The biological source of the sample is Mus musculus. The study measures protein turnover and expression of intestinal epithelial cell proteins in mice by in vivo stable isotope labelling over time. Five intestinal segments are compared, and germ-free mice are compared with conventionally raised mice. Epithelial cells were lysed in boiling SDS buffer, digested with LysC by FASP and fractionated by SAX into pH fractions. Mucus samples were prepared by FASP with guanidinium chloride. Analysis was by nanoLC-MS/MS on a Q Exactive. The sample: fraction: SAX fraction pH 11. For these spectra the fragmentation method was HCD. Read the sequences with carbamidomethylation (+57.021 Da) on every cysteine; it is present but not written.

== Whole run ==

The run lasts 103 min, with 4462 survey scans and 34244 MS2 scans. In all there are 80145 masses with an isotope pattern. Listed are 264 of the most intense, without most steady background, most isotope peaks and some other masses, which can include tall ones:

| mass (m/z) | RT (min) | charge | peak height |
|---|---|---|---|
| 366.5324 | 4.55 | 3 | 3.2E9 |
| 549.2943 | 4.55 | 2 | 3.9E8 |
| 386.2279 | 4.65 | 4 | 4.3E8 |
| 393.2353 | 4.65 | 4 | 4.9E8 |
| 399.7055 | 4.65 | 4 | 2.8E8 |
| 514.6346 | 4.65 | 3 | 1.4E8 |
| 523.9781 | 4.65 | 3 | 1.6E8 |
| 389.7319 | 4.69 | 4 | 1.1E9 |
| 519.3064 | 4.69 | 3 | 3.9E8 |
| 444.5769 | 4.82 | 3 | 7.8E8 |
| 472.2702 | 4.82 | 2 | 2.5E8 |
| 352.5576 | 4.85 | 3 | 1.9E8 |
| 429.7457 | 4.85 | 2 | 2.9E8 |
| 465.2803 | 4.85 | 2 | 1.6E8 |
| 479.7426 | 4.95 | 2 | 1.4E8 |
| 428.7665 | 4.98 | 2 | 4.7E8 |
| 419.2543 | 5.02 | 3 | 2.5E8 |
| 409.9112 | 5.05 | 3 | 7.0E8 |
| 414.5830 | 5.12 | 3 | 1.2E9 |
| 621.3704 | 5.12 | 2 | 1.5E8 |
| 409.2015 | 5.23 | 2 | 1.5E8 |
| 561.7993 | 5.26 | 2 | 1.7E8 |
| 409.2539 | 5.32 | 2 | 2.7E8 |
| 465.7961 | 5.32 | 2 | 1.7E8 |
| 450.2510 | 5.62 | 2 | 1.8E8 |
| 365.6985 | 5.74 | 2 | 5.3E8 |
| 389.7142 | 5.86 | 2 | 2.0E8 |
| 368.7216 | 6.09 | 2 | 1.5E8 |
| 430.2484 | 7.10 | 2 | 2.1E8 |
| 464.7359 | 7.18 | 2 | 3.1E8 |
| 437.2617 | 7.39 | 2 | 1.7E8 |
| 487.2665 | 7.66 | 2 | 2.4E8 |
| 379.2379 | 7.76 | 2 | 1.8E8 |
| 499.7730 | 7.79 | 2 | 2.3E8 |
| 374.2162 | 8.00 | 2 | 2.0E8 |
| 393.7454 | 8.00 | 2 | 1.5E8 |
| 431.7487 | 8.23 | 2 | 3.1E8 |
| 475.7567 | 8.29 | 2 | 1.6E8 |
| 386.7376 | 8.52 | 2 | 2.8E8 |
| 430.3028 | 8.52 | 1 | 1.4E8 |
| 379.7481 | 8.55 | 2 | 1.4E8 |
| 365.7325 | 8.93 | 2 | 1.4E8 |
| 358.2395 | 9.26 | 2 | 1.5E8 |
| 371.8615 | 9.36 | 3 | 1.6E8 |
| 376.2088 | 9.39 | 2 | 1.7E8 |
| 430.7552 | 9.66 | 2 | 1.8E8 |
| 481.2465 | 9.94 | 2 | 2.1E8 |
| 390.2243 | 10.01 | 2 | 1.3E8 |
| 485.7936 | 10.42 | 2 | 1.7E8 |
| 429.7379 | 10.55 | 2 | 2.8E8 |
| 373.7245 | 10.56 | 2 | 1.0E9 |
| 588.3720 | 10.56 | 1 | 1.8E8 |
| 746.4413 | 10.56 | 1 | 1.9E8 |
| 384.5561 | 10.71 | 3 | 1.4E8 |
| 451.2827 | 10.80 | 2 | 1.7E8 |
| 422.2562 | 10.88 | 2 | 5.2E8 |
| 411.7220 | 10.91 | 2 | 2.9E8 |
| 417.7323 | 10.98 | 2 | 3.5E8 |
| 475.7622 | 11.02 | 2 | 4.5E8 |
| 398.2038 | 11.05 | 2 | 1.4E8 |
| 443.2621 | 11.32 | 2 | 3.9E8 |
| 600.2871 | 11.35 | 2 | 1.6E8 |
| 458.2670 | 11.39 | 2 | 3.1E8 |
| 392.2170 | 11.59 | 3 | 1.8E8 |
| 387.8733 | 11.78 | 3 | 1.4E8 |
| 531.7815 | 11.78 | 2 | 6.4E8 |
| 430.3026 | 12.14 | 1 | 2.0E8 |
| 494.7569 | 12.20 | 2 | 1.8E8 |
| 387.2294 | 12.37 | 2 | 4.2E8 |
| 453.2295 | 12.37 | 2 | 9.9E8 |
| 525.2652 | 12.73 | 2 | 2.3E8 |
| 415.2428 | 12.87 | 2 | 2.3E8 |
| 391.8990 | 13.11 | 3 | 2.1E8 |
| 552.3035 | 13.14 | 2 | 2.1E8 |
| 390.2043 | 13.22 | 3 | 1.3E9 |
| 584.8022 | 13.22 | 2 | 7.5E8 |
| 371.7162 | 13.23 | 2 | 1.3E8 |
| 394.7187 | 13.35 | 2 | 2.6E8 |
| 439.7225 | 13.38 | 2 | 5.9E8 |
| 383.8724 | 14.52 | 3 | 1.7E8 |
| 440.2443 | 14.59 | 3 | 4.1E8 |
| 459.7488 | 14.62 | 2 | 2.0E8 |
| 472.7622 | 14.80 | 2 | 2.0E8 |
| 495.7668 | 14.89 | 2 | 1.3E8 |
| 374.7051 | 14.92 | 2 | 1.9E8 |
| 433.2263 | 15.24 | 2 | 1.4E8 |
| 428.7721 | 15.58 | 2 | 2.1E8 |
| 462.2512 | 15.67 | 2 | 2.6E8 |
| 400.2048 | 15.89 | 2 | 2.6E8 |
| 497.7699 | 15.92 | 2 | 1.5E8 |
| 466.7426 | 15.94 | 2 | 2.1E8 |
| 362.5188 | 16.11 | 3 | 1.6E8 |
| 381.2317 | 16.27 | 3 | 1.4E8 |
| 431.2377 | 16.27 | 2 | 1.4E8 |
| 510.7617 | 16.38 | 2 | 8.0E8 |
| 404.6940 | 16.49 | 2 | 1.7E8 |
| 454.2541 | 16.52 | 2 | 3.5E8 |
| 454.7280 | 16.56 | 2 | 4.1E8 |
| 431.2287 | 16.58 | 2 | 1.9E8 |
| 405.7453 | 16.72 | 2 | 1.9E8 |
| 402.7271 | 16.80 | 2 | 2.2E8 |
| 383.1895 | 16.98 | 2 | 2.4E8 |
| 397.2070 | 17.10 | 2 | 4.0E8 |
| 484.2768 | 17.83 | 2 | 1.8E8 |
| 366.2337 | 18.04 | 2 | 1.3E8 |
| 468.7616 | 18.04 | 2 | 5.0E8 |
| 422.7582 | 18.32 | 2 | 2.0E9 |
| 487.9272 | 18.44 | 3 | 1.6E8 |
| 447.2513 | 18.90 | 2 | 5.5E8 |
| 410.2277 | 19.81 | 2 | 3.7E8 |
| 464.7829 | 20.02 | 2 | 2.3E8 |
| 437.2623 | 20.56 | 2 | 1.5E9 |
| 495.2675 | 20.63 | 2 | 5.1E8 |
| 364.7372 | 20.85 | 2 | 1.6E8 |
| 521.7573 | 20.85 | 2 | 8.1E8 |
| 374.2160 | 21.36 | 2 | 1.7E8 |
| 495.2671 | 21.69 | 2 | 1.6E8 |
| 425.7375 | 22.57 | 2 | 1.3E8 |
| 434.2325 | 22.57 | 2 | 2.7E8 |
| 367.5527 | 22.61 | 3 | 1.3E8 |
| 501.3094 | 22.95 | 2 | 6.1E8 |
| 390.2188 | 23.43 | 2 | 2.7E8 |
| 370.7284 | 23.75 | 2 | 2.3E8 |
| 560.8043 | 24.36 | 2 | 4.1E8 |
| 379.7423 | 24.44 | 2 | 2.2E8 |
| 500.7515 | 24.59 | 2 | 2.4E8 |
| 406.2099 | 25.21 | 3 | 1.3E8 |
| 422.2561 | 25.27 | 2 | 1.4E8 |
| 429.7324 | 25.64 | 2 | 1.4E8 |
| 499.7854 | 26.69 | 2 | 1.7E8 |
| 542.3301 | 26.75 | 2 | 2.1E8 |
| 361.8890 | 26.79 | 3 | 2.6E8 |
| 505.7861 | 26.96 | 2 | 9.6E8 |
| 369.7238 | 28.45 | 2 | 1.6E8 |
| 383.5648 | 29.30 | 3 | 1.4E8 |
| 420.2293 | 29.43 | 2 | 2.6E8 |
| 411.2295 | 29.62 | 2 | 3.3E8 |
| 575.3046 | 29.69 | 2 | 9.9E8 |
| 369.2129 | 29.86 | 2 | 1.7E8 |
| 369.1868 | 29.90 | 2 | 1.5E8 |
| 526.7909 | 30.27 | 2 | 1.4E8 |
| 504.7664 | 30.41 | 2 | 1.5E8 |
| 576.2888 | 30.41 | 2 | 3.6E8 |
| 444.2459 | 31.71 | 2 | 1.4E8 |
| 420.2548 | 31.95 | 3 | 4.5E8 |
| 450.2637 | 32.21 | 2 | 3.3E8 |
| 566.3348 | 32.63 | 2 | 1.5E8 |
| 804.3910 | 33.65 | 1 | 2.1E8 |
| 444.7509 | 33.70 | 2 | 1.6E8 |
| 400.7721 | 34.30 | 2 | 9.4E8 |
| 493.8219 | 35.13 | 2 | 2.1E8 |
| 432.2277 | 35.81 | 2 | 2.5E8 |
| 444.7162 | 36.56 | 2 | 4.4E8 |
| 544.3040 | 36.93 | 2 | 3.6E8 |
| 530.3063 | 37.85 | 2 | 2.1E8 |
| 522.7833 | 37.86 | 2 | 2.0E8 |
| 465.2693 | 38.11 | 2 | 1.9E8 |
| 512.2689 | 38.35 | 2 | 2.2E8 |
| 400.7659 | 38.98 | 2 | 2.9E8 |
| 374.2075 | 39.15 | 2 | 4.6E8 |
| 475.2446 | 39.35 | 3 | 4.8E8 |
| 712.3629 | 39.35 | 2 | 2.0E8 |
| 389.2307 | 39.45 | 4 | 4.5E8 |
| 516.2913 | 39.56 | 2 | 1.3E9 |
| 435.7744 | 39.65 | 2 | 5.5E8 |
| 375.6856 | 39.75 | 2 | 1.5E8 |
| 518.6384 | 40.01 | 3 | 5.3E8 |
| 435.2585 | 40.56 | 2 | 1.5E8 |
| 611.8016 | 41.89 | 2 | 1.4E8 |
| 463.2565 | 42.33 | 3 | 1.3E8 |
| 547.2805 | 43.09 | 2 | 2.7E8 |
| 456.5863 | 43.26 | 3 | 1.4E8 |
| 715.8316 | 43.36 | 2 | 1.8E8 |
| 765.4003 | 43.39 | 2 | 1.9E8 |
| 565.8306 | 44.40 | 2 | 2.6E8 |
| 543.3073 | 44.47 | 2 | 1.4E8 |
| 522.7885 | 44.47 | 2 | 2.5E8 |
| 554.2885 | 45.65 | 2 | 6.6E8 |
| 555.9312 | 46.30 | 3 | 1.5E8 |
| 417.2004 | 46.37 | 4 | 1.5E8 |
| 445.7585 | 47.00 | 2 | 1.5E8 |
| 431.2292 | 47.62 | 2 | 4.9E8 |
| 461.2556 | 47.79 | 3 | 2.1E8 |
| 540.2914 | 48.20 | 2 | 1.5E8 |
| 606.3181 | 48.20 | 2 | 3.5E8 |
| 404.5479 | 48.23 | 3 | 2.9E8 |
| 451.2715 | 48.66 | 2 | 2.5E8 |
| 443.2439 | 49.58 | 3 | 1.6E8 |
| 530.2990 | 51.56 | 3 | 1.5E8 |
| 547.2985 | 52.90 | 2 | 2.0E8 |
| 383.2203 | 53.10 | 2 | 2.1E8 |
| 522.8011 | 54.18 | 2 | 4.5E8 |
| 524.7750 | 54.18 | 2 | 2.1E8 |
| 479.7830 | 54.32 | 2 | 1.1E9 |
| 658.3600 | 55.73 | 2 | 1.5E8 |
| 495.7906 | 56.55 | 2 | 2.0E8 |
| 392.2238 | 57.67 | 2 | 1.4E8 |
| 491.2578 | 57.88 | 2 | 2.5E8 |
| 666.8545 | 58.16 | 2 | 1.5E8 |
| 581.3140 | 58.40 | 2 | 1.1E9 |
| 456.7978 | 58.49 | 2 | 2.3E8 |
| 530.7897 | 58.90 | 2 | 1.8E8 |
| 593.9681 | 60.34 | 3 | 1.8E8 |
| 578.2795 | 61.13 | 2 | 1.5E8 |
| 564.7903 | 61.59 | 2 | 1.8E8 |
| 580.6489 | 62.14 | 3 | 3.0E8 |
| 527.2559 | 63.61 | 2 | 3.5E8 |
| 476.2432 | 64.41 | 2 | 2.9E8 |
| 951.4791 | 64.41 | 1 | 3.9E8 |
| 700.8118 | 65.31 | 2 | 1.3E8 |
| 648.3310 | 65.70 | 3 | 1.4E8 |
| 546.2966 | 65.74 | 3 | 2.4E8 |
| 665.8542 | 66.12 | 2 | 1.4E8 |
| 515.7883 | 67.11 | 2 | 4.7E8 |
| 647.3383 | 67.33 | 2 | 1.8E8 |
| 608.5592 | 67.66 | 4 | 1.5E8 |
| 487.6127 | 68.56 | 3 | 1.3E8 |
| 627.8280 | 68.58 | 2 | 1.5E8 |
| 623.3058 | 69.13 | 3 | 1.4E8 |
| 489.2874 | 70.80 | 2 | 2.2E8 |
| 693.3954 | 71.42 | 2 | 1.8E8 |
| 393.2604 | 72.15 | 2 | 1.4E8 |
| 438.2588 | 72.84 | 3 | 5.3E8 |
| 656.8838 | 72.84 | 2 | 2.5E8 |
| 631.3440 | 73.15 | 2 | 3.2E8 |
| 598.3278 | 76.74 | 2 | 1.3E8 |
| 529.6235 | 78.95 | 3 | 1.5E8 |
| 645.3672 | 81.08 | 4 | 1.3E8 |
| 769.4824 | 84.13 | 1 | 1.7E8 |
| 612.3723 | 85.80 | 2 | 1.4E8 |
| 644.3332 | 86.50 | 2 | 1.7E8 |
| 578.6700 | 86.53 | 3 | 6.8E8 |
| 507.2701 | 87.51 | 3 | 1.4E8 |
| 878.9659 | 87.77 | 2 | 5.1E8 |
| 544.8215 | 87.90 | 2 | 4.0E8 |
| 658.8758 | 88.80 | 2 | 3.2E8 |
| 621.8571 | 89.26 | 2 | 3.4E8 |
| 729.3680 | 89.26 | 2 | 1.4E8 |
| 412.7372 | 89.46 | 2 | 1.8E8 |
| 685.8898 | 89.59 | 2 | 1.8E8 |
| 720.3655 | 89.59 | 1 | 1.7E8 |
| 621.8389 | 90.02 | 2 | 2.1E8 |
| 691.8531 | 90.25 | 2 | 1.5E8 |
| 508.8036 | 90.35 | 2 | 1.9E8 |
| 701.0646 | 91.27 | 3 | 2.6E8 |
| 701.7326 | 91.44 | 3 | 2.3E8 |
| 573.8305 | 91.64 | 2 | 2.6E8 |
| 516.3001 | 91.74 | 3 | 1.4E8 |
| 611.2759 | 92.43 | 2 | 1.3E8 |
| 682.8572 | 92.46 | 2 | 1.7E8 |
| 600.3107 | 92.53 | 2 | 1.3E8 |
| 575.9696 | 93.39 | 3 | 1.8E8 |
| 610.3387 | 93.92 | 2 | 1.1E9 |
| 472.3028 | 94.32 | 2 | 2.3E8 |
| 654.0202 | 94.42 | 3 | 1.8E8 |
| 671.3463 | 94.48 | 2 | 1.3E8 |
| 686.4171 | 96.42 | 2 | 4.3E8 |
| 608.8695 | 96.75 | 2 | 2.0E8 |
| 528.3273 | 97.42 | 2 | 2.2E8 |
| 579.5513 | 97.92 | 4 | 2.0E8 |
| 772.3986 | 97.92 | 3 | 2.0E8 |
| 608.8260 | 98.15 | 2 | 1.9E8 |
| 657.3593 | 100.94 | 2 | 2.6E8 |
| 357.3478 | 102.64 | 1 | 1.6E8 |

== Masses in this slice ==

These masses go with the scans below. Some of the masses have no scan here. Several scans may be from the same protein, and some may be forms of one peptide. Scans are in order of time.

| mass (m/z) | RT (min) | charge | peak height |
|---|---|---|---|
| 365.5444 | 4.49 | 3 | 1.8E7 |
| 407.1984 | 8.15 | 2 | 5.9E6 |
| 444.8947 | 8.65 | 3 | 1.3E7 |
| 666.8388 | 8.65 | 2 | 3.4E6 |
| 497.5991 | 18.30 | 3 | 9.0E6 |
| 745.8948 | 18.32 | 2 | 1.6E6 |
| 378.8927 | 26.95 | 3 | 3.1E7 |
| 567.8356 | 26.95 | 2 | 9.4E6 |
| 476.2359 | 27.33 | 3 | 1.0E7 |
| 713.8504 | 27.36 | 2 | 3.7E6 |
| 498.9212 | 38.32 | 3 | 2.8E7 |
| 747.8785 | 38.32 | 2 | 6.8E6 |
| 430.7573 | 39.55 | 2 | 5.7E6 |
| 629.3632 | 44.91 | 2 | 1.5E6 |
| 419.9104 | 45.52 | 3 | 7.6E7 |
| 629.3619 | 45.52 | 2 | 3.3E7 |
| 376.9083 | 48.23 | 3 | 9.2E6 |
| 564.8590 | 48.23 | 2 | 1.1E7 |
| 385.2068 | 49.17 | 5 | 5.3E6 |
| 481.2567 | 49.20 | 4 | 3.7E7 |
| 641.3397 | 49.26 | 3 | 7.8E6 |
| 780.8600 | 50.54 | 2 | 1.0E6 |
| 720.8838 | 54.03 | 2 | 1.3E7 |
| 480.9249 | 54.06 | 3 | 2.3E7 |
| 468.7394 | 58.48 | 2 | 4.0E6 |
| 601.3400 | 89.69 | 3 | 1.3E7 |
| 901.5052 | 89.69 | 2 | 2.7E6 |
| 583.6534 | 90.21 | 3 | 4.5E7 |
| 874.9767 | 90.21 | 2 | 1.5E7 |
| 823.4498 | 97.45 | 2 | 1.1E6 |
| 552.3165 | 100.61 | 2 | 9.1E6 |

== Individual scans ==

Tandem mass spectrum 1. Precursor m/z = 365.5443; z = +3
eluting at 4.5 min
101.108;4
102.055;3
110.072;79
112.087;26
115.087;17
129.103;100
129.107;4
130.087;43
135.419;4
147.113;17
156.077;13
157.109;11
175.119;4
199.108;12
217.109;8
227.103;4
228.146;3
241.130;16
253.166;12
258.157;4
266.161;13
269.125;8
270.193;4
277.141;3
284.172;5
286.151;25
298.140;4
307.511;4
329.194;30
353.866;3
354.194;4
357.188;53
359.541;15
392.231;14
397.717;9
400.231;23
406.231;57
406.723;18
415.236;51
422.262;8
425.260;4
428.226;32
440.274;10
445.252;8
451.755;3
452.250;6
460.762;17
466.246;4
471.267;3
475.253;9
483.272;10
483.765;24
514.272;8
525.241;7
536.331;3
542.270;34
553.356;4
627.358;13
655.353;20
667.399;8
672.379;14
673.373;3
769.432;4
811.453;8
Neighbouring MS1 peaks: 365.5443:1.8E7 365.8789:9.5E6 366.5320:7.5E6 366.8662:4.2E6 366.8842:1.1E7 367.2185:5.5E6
Best candidate: REAANLRHK
How sure: high
Peaks accounted for:
147.113: y1
284.172: y2
440.274: y3
553.356: y4
667.399: y5
286.151: b2
357.188: b3
428.226: b4
542.270: b5
655.353: b6
811.453: b7
406.231: b7^2
129.103: y1-18
130.087: y1-17
266.161: y2-18
422.262: y3-18
536.331: y4-17
269.125: b2-17
525.241: b5-17
397.717: b7-17^2
466.246: b8-17^2
258.157: a2
329.194: a3
400.231: a4
514.272: a5
627.358: a6
359.541: precursor-18^3
270.193: int LR
101.108: imm(K)
102.055: imm(E)
110.072: imm(H)
112.087: imm(R-17)

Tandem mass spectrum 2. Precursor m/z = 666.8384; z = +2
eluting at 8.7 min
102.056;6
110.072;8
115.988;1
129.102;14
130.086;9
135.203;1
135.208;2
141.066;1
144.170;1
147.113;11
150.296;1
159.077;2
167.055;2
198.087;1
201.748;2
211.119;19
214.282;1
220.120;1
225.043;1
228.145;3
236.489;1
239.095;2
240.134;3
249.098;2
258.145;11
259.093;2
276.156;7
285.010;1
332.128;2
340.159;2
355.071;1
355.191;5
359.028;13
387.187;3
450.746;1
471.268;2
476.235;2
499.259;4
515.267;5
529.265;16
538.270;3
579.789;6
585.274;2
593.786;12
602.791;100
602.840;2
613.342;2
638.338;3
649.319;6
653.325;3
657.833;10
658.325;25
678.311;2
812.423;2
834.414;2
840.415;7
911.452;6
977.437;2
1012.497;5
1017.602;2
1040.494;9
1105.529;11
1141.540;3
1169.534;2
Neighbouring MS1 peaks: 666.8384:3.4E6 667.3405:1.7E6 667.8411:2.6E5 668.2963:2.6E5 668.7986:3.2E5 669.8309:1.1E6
Best candidate: ARAAERAMAEEK
How sure: high
Peaks accounted for:
147.113: y1
276.156: y2
476.235: y4
678.311: y6
834.414: y7
1105.529: y10
228.145: b2
499.259: b5
529.265: b10^2
593.786: b11^2
129.102: y1-18
130.086: y1-17
258.145: y2-18
387.187: y3-18
211.119: b2-17
638.338: b6-17
355.191: b7-17^2
840.415: b8-17
911.452: b9-17
1040.494: b10-17
1169.534: b11-17
585.274: b11-17^2
471.268: a5
657.833: precursor-18^2
658.325: precursor-17^2
259.093: int EE
332.128: int MAE
102.056: imm(E)

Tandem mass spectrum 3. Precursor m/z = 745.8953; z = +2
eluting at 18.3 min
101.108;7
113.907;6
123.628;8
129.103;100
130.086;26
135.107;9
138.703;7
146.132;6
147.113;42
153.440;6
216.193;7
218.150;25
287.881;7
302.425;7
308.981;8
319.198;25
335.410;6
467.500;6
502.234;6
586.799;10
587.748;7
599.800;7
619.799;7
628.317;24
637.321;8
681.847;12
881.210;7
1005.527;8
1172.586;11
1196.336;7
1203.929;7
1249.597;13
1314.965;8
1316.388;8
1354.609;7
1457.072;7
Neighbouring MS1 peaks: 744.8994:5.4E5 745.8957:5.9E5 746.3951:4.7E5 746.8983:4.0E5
Best candidate: KLEDDRSSLQTAK
How sure: high
Peaks accounted for:
147.113: y1
218.150: y2
319.198: y3
1005.527: y9
1249.597: y11
681.847: y12^2
1172.586: b10
586.799: b10^2
637.321: b11^2
129.103: y1-18
130.086: y1-17
628.317: b11-18^2
101.108: a1

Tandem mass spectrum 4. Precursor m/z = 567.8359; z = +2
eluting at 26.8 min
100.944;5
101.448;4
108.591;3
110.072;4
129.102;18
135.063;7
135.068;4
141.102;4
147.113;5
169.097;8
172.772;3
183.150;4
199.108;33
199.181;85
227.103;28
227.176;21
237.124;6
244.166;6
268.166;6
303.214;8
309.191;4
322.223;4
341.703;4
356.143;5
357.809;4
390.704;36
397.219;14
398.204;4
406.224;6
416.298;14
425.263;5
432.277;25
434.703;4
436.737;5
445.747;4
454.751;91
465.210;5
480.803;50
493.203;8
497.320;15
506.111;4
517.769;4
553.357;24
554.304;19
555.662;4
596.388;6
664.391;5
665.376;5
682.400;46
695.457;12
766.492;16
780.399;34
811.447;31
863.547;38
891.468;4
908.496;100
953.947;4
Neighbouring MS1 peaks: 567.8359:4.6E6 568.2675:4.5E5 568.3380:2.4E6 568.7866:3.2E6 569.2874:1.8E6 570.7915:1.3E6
Best candidate: LLPEEHLRK
How sure: high
Peaks accounted for:
147.113: y1
303.214: y2
416.298: y3
553.357: y4
682.400: y5
341.703: y5^2
811.447: y6
406.224: y6^2
908.496: y7
454.751: y7^2
227.176: b2
129.102: y1-18
664.391: y5-18
665.376: y5-17
397.219: y6-18^2
891.468: y7-17
445.747: y7-18^2
199.181: a2
199.108: int PE-28
227.103: int PE
356.143: int PEE
493.203: int PEEH
110.072: imm(H)

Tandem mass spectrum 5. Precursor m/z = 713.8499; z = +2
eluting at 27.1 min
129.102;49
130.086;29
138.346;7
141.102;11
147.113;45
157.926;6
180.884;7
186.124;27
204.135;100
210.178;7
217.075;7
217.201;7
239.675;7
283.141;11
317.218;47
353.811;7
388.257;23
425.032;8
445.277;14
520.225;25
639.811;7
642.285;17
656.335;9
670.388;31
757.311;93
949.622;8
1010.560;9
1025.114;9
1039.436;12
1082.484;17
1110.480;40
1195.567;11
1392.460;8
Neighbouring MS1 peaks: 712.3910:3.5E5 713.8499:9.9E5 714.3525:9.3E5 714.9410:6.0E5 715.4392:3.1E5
Best candidate: DGSPREDPQGALGK
How sure: high
Peaks accounted for:
147.113: y1
204.135: y2
317.218: y3
388.257: y4
445.277: y5
670.388: y7
656.335: y13^2
642.285: b6
757.311: b7
1039.436: b10
520.225: b10^2
1110.480: b11
129.102: y1-18
130.086: y1-17
186.124: y2-18
1082.484: a11
283.141: int PQG

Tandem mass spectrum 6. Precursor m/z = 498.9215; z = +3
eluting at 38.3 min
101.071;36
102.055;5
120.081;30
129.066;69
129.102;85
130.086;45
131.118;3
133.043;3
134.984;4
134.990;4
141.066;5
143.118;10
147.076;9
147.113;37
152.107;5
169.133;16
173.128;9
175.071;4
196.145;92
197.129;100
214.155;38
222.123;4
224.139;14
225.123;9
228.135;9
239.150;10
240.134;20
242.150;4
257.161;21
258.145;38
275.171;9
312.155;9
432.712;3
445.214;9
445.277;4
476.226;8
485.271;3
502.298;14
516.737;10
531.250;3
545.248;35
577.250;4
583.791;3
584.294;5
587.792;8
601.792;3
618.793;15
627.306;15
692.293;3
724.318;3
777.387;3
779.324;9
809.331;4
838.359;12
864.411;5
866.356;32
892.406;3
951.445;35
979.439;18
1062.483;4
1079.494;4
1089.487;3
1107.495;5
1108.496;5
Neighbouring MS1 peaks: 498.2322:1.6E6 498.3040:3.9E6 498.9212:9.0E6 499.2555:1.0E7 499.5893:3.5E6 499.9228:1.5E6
Best candidate: QISSNRCFGGLQK
How sure: high
Peaks accounted for:
147.113: y1
275.171: y2
445.277: y4
502.298: y5
583.791: y10^2
627.306: y11^2
242.150: b2
1107.495: b10
129.102: y1-18
130.086: y1-17
257.161: y2-18
258.145: y2-17
485.271: y5-17
618.793: y11-17^2
224.139: b2-18
225.123: b2-17
312.155: b3-17
516.737: b9-18^2
1089.487: b10-18
545.248: b10-18^2
601.792: b11-18^2
101.071: a1
214.155: a2
228.135: int GGL
445.214: int SSNR
120.081: imm(F)
133.043: imm(C(cam))
1108.496: b10 isotope

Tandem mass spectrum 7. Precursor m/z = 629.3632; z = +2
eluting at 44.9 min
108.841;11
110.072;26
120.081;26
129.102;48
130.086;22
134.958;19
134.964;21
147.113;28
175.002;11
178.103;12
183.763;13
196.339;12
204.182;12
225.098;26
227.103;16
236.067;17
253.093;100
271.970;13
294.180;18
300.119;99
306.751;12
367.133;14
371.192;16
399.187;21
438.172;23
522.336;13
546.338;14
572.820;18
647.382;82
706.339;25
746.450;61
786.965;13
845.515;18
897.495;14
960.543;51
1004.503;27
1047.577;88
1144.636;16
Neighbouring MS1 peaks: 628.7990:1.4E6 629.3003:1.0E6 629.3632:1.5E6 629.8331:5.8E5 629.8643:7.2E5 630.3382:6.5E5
Best candidate: LPSDVVTSVRGK
How sure: high
Peaks accounted for:
147.113: y1
546.338: y5
647.382: y6
746.450: y7
845.515: y8
960.543: y9
1047.577: y10
1144.636: y11
572.820: y11^2
129.102: y1-18
130.086: y1-17
300.119: int PSD
399.187: int PSDV
Probably co-isolated: DHGGALGPEEFK, charge 2, m/z 628.80; its peaks: b2 253.093, y2 294.180, b4 367.133, b5 438.172, y6 706.339, y10 1004.503

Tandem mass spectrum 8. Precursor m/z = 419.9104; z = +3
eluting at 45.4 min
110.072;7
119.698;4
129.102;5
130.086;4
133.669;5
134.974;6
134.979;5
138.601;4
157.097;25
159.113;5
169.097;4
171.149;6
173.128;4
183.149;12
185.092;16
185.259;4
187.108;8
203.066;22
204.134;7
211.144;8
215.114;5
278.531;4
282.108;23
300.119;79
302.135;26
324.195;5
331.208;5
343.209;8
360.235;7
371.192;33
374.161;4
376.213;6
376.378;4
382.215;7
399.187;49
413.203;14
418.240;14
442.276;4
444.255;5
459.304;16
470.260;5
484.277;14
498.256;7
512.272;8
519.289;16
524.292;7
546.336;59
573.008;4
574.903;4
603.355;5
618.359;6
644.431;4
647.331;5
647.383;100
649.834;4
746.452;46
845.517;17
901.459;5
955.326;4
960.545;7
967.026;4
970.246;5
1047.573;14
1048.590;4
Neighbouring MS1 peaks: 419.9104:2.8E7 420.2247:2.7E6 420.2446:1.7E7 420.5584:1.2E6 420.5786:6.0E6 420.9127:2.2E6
The same neutral mass as scan 7, in a different charge state. Recurring here: that scan's y5, y6, y7, y8, y9 and y10.
Best candidate: LPSDVVTSVRGK
How sure: high
Peaks accounted for:
204.134: y2
360.235: y3
459.304: y4
546.336: y5
647.383: y6
324.195: y6^2
746.452: y7
845.517: y8
960.545: y9
1047.573: y10
524.292: y10^2
382.215: y11^3
211.144: b2
413.203: b4
512.272: b5
129.102: y1-18
130.086: y1-17
187.108: y2-17
343.209: y3-17
442.276: y4-17
519.289: b10-17^2
183.149: a2
484.277: a5
157.097: int PS-28
185.092: int PS
203.066: int SD
282.108: int PSD-18
300.119: int PSD
302.135: int SDV
399.187: int PSDV
444.255: int TSVR
498.256: int PSDVV

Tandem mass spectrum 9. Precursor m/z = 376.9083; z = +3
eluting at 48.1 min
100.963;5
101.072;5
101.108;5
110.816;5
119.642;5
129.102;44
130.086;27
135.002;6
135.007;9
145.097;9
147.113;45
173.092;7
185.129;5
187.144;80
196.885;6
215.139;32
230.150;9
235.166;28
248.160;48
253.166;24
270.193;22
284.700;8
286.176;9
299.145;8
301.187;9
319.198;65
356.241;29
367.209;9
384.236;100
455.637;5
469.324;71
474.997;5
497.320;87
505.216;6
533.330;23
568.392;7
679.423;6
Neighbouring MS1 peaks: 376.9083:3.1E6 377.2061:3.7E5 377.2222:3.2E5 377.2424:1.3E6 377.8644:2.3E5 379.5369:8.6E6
Best candidate: IRNLVTIATK
How sure: high
Peaks accounted for:
147.113: y1
248.160: y2
319.198: y3
533.330: y5
270.193: b2
384.236: b3
497.320: b4
129.102: y1-18
130.086: y1-17
230.150: y2-18
301.187: y3-18
253.166: b2-17
367.209: b3-17
679.423: b6-18
356.241: a3
469.324: a4
145.097: int AT-28
173.092: int AT
185.129: int IA
187.144: int TI-28
215.139: int TI
286.176: int TIA
101.108: imm(K)

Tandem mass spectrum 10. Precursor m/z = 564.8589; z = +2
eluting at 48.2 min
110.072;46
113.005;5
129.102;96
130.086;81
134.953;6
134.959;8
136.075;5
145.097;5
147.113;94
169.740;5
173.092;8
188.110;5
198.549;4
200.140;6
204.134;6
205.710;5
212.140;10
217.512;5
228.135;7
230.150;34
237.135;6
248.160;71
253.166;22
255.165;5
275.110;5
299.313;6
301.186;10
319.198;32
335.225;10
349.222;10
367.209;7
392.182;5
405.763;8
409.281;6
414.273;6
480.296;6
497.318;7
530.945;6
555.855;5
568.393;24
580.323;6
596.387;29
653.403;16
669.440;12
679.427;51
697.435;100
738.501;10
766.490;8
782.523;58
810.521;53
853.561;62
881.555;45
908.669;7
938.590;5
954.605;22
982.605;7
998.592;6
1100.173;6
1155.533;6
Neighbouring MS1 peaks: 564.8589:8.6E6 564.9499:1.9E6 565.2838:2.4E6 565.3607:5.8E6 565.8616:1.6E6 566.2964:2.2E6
Same neutral mass as scan 9, in a different charge state and at about the same time. Recurring here: that scan's b4, y1, y2 and y3.
Best candidate: IRNLVTIATK
How sure: high
Peaks accounted for:
147.113: y1
248.160: y2
319.198: y3
497.318: b4
596.387: b5
697.435: b6
349.222: b6^2
810.521: b7
405.763: b7^2
881.555: b8
982.605: b9
129.102: y1-18
130.086: y1-17
230.150: y2-18
301.186: y3-18
414.273: y4-18
998.592: y9-17
253.166: b2-17
367.209: b3-17
480.296: b4-17
679.427: b6-18
568.393: a5
669.440: a6
782.523: a7
853.561: a8
954.605: a9
555.855: precursor-18^2
145.097: int AT-28
173.092: int AT
200.140: int NL-28
228.135: int NL

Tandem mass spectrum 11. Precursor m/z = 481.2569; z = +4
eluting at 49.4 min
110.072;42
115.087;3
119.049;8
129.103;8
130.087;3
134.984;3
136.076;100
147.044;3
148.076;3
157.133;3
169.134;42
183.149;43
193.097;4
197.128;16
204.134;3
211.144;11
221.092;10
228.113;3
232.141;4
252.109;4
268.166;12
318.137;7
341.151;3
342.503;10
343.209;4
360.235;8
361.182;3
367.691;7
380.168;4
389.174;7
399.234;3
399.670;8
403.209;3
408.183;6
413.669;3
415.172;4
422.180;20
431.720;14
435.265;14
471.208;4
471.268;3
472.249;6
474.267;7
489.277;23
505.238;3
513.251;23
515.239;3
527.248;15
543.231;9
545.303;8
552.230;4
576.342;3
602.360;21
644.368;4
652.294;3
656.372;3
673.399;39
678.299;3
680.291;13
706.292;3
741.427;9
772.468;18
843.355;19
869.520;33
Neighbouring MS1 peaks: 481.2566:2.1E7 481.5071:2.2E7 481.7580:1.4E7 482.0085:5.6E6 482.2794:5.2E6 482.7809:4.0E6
Best candidate: YGAHNYHPLPVALERGK
How sure: high
Peaks accounted for:
204.134: y2
360.235: y3
489.277: y4
602.360: y5
673.399: y6
772.468: y7
869.520: y8
435.265: y8^2
221.092: b2
543.231: b5
706.292: b6
843.355: b7
422.180: b7^2
527.248: b9^2
129.103: y1-18
130.087: y1-17
343.209: y3-17
471.268: y4-18
472.249: y4-17
656.372: y6-17
413.669: b7-17^2
193.097: a2
515.239: a5
678.299: a6
169.134: int PV-28
183.149: int PL-28
197.128: int PV
211.144: int PL
252.109: int HN
268.166: int PVA
380.168: int GAHN
399.234: int LER
415.172: int HNY
552.230: int HNYH
110.072: imm(H)
136.076: imm(Y)

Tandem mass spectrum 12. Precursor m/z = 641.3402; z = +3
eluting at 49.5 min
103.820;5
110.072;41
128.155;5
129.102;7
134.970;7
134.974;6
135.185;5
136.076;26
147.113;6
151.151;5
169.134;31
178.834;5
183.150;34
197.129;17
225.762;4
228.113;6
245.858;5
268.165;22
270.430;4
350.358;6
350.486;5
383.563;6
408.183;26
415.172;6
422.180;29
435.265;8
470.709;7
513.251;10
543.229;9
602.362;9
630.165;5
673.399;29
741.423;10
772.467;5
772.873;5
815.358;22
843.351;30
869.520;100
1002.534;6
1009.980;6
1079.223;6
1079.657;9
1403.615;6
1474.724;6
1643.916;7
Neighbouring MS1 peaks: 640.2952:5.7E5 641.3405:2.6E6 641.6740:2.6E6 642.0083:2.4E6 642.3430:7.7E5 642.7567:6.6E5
The same neutral mass as scan 11, in a different charge state and at about the same time. Shared peaks include that scan's b5, b7, b7^2, y5, y6, y7, y8 and y8^2.
Best candidate: YGAHNYHPLPVALERGK
How sure: high
Peaks accounted for:
147.113: y1
602.362: y5
673.399: y6
772.467: y7
869.520: y8
435.265: y8^2
1079.657: y10
543.229: b5
843.351: b7
422.180: b7^2
470.709: b8^2
129.102: y1-18
815.358: a7
169.134: int PV-28
197.129: int PV
268.165: int PVA
415.172: int HNY
110.072: imm(H)
136.076: imm(Y)

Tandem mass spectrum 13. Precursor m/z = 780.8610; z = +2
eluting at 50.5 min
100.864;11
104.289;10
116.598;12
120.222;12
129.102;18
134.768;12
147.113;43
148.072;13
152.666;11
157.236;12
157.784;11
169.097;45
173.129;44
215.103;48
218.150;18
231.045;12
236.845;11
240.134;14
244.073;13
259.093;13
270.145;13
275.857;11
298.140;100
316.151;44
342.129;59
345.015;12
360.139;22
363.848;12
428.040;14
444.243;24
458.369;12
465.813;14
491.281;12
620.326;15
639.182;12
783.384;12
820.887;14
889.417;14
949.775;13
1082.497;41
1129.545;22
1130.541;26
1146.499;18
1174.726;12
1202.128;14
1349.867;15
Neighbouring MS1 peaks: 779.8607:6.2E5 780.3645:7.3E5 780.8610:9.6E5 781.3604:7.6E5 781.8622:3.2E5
Best candidate: VDTVSM[Oxidation]EYESSVAK
How sure: high
Peaks accounted for:
147.113: y1
218.150: y2
491.281: y5
620.326: y6
783.384: y7
1146.499: y10
215.103: b2
316.151: b3
129.102: y1-18
1082.497: y10-64
298.140: b3-18

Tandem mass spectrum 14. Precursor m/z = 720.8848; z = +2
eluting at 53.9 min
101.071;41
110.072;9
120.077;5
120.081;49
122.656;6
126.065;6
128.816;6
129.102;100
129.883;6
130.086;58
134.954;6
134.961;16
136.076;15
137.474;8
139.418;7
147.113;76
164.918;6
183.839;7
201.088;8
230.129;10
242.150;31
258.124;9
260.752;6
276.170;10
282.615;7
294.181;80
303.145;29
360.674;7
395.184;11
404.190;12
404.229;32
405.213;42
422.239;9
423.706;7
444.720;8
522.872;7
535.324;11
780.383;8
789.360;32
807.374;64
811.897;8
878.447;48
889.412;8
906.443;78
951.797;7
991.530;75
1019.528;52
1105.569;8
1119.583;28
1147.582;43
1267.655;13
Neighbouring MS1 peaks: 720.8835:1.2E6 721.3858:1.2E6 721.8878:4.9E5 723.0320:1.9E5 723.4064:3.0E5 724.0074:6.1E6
Best candidate: YRANTNSVIQFK
How sure: high
Peaks accounted for:
147.113: y1
294.181: y2
422.239: y3
535.324: y4
360.674: b6^2
807.374: b7
404.190: b7^2
906.443: b8
1019.528: b9
1147.582: b10
129.102: y1-18
130.086: y1-17
276.170: y2-18
404.229: y3-18
405.213: y3-17
303.145: b2-17
789.360: b7-18
395.184: b7-18^2
889.412: b8-17
444.720: b8-18^2
878.447: a8
991.530: a9
1119.583: a10
242.150: int IQ
101.071: imm(Q)
120.081: imm(F)
136.076: imm(Y)

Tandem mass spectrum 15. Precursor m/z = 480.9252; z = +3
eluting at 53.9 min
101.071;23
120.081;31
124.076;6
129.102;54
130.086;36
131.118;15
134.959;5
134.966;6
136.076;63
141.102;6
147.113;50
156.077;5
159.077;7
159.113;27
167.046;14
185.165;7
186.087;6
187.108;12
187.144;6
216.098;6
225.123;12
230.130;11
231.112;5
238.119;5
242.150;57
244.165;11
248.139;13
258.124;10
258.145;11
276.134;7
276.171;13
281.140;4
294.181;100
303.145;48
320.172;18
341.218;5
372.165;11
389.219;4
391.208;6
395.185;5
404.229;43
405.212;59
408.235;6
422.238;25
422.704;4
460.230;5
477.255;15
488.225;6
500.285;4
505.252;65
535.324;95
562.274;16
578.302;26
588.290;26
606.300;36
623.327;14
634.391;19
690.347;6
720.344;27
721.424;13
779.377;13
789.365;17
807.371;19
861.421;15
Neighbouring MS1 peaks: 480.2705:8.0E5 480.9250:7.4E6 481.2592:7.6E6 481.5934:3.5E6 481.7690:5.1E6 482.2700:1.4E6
Same neutral mass as scan 14, in a different charge state and at about the same time. The peaks in common include that scan's b7, y1, y2, y3 and y4.
Best candidate: YRANTNSVIQFK
How sure: high
Peaks accounted for:
147.113: y1
294.181: y2
422.238: y3
535.324: y4
634.391: y5
721.424: y6
320.172: b2
391.208: b3
505.252: b4
606.300: b5
720.344: b6
807.371: b7
129.102: y1-18
130.086: y1-17
276.171: y2-18
404.229: y3-18
405.212: y3-17
303.145: b2-17
488.225: b4-17
588.290: b5-18
789.365: b7-18
395.185: b7-18^2
477.255: a4
578.302: a5
779.377: a7
159.113: int SV-28
186.087: int AN
187.108: int SV
216.098: int NT
242.150: int IQ
248.139: int QF-28
276.134: int QF
341.218: int VIQ
389.219: int IQF
101.071: imm(Q)
120.081: imm(F)
136.076: imm(Y)

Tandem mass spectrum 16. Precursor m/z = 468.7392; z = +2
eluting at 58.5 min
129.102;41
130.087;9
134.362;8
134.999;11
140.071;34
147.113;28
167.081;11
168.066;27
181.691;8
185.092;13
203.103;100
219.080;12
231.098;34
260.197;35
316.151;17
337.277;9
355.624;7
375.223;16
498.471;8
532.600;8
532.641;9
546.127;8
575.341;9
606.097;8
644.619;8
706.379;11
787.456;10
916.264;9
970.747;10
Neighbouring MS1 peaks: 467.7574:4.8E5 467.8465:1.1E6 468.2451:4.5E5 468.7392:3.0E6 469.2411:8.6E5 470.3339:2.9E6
Best candidate: TEMSLDLK
How sure: high
Peaks accounted for:
147.113: y1
260.197: y2
375.223: y3
575.341: y5
706.379: y6
231.098: b2
129.102: y1-18
130.087: y1-17
203.103: a2
219.080: int MS
316.151: int SLD

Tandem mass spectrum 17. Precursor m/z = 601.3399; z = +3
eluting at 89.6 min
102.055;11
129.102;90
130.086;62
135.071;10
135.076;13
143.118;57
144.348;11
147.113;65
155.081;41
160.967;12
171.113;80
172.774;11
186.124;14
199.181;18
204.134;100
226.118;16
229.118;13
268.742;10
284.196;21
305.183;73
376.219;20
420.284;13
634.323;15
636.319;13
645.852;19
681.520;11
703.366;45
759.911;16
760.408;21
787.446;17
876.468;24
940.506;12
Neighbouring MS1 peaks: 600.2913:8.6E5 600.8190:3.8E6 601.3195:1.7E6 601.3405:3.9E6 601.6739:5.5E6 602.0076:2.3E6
Best candidate: LGLLDEQTSRVLTATGK
How sure: high
Peaks accounted for:
147.113: y1
204.134: y2
305.183: y3
376.219: y4
645.852: y12^2
703.366: y13^2
759.911: y14^2
171.113: b2
284.196: b3
129.102: y1-18
130.086: y1-17
186.124: y2-18
143.118: a2
229.118: int LD
102.055: imm(E)
760.408: y14^2 isotope

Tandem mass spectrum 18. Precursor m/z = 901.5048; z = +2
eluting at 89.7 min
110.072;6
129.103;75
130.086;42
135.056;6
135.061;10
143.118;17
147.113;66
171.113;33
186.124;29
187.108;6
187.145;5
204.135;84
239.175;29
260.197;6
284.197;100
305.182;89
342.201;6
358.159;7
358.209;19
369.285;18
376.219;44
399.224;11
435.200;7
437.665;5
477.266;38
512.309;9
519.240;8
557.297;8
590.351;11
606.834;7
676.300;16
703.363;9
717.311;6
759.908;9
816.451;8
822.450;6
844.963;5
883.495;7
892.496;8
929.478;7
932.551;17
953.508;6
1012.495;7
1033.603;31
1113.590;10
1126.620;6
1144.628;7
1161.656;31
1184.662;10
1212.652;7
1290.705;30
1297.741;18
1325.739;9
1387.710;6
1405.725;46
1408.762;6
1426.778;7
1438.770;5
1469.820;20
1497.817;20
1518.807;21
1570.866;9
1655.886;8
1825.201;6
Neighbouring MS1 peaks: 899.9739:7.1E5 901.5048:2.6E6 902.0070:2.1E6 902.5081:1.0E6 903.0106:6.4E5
The same neutral mass as scan 17, at another charge and at about the same time. The peaks in common include scan 17's b2, b3, y1, y2, y3, y4, y13^2 and y14^2.
Best candidate: LGLLDEQTSRVLTATGK
How sure: high
Peaks accounted for:
147.113: y1
204.135: y2
305.182: y3
376.219: y4
477.266: y5
590.351: y6
932.551: y9
1033.603: y10
1161.656: y11
1290.705: y12
1405.725: y13
703.363: y13^2
1518.807: y14
759.908: y14^2
816.451: y15^2
844.963: y16^2
171.113: b2
284.197: b3
512.309: b5
1113.590: b10
557.297: b10^2
1212.652: b11
606.834: b11^2
1325.739: b12
1426.778: b13
1497.817: b14
1655.886: b16
129.103: y1-18
130.086: y1-17
186.124: y2-18
187.108: y2-17
358.209: y4-18
1144.628: y11-17
1387.710: y13-18
1408.762: b13-18
143.118: a2
1184.662: a11
1297.741: a12
892.496: precursor-18^2
342.201: int LLD
358.159: int LDE
399.224: int GLLD

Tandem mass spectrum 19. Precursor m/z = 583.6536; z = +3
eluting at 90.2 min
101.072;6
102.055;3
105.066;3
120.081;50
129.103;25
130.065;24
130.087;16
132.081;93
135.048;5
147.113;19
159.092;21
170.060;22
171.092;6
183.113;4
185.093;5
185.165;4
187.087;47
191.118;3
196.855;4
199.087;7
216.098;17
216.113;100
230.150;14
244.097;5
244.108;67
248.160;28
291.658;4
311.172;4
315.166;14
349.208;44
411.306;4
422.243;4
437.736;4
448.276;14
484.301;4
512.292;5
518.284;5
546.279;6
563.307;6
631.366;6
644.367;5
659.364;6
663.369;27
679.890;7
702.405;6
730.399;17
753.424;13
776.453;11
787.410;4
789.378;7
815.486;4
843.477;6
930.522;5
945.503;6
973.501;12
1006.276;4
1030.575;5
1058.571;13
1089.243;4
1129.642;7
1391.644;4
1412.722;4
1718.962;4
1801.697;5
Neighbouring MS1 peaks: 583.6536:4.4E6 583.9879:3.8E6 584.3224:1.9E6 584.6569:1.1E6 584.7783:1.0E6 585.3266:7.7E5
Best candidate: GWFAGRNLAISQVTTK
How sure: high
Peaks accounted for:
147.113: y1
248.160: y2
349.208: y3
448.276: y4
663.369: y6
776.453: y7
644.367: y12^2
679.890: y13^2
753.424: y14^2
244.108: b2
789.378: b7
973.501: b9
129.103: y1-18
130.087: y1-17
230.150: y2-18
216.113: a2
945.503: a9
216.098: int SQ
315.166: int SQV
101.072: imm(Q)
120.081: imm(F)
159.092: imm(W)

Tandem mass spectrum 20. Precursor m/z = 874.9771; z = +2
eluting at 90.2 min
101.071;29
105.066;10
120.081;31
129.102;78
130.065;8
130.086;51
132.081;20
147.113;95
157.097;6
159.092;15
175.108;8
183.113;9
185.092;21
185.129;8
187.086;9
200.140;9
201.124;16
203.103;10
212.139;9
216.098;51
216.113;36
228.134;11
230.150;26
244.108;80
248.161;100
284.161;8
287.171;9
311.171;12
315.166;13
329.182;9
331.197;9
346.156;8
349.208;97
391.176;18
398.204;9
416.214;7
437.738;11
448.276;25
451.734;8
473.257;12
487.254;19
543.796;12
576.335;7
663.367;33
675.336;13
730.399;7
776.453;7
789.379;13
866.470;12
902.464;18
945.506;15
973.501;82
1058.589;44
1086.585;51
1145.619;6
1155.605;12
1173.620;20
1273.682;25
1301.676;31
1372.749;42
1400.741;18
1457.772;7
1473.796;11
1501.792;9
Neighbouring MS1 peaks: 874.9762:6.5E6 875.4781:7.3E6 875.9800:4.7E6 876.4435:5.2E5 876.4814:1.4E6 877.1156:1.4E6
The same neutral mass as scan 19, in a different charge state and at about the same time. Recurring here: that scan's b7, b9, y1, y2, y3, y4, y6 and y7.
Best candidate: GWFAGRNLAISQVTTK
How sure: high
Peaks accounted for:
147.113: y1
248.161: y2
349.208: y3
448.276: y4
576.335: y5
663.367: y6
776.453: y7
244.108: b2
391.176: b3
675.336: b6
789.379: b7
902.464: b8
451.734: b8^2
973.501: b9
487.254: b9^2
1086.585: b10
543.796: b10^2
1173.620: b11
1301.676: b12
1400.741: b13
1501.792: b14
129.102: y1-18
130.086: y1-17
230.150: y2-18
331.197: y3-18
1155.605: b11-18
216.113: a2
945.506: a9
1058.589: a10
1145.619: a11
1273.682: a12
1372.749: a13
1473.796: a14
866.470: precursor-17^2
175.108: int TT-28
183.113: int IS-18
185.092: int TT-18
185.129: int LA
200.140: int NL-28
201.124: int IS
203.103: int TT
216.098: int SQ
228.134: int NL
311.171: int ISQ-18
315.166: int SQV
329.182: int ISQ
416.214: int SQVT
101.071: imm(Q)
120.081: imm(F)
159.092: imm(W)

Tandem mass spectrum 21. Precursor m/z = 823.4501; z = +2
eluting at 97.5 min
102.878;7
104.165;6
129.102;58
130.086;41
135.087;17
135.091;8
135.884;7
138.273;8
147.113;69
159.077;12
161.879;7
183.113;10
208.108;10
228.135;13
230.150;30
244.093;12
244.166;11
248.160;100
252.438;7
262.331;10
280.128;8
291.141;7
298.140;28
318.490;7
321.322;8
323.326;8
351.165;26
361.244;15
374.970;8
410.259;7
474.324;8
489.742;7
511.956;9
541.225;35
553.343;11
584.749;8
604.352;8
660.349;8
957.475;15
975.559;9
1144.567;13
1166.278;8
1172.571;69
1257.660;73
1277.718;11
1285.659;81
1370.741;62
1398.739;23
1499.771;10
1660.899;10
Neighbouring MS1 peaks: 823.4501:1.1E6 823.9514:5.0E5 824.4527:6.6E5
Best candidate: [Gln->pyro-Glu]-QVSAGDLFRSQLITK
How sure: high
Peaks accounted for:
147.113: y1
248.160: y2
361.244: y3
474.324: y4
553.343: y9^2
1277.718: y11
298.140: b3
541.225: b6
957.475: b9
1172.571: b11
1285.659: b12
1398.739: b13
129.102: y1-18
130.086: y1-17
230.150: y2-18
975.559: y8-17
280.128: b3-18
351.165: b4-18
183.113: a2
1144.567: a11
1257.660: a12
1370.741: a13
159.077: int SA
244.093: int AGD

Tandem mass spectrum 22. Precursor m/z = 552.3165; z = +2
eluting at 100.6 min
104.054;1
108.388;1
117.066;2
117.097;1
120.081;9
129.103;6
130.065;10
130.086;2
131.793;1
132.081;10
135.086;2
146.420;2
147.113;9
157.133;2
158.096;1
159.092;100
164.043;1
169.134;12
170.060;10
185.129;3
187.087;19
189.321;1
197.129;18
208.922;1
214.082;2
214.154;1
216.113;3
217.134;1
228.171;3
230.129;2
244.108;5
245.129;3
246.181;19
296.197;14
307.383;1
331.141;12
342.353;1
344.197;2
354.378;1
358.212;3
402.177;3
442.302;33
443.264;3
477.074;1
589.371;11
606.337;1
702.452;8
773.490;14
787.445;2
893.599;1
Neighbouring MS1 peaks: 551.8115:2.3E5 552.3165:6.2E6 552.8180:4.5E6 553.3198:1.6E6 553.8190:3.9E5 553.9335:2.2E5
Best candidate: SGWALFPVVK
How sure: high
Peaks accounted for:
147.113: y1
246.181: y2
442.302: y4
589.371: y5
702.452: y6
773.490: y7
331.141: b3
402.177: b4
129.103: y1-18
130.086: y1-17
228.171: y2-18
117.066: a2
157.133: int AL-28
169.134: int PV-28
185.129: int AL
197.129: int PV
216.113: int GW-28
217.134: int FP-28
244.108: int GW
245.129: int FP
296.197: int PVV
344.197: int FPV
358.212: int LFP
443.264: int FPVV
120.081: imm(F)
159.092: imm(W)

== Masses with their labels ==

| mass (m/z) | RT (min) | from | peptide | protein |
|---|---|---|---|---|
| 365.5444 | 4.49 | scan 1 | REAANLRHK | Mia3 |
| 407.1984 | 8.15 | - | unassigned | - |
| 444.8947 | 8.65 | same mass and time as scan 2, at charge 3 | ARAAERAMAEEK | Mia3 |
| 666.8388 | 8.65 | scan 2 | ARAAERAMAEEK | Mia3 |
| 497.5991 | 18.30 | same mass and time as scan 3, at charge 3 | KLEDDRSSLQTAK | Mia3 |
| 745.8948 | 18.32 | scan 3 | KLEDDRSSLQTAK | Mia3 |
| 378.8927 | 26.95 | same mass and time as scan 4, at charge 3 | LLPEEHLRK | B4galnt2 |
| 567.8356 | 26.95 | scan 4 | LLPEEHLRK | B4galnt2 |
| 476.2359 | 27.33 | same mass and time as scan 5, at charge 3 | DGSPREDPQGALGK | Eppk1 |
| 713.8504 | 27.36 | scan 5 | DGSPREDPQGALGK | Eppk1 |
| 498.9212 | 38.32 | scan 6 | QISSNRCFGGLQK | Esd |
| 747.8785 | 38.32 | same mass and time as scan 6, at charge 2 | QISSNRCFGGLQK | Esd |
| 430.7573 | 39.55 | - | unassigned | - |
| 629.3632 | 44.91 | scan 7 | LPSDVVTSVRGK | Oat |
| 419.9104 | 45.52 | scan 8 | LPSDVVTSVRGK | Oat |
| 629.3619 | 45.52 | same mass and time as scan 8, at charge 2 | LPSDVVTSVRGK | Oat |
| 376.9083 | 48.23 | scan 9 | IRNLVTIATK | B4galnt2 |
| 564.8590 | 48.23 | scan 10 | IRNLVTIATK | B4galnt2 |
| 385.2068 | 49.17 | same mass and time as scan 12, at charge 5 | YGAHNYHPLPVALERGK | Oat |
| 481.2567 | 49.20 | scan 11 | YGAHNYHPLPVALERGK | Oat |
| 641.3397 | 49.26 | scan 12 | YGAHNYHPLPVALERGK | Oat |
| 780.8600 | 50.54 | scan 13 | VDTVSM[Oxidation]EYESSVAK | B4galnt2 |
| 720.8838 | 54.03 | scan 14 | YRANTNSVIQFK | B4galnt2 |
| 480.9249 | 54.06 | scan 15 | YRANTNSVIQFK | B4galnt2 |
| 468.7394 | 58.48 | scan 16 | TEMSLDLK | Mia3 |
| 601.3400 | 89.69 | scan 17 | LGLLDEQTSRVLTATGK | Eppk1 |
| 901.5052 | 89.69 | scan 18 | LGLLDEQTSRVLTATGK | Eppk1 |
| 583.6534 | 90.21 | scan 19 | GWFAGRNLAISQVTTK | B4galnt2 |
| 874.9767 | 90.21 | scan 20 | GWFAGRNLAISQVTTK | B4galnt2 |
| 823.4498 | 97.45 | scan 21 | [Gln->pyro-Glu]-QVSAGDLFRSQLITK | Eppk1 |
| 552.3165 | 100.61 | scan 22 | SGWALFPVVK | Eppk1 |

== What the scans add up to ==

- Scans 1, 2, 3 and 16: 4 peptides of Transport and Golgi organization protein 1 homolog (Mia3, Q8BI84). These scans cover residues 271-278, 1521-1533 and 1632-1652 of its 1930 residues.
- Scans 4, 9, 10, 13, 14, 15, 19 and 20: 5 peptides of Beta-1,4 N-acetylgalactosaminyltransferase 2 (B4galnt2, Q09199). These scans cover residues 60-68, 228-241, 263-272, 323-338 and 485-496 of its 510 residues.
- Scans 5, 17, 18, 21 and 22: 4 peptides of Epiplakin (Eppk1, Q8R0W0). These scans cover residues 1390-1406, 1535-1549, 2086-2095 and 6111-6124 of its 6548 residues.
- Scans 7, 8, 11 and 12: 2 peptides of Ornithine aminotransferase, mitochondrial (Oat, P29758). These scans cover residues 50-66 and 363-374 of its 439 residues.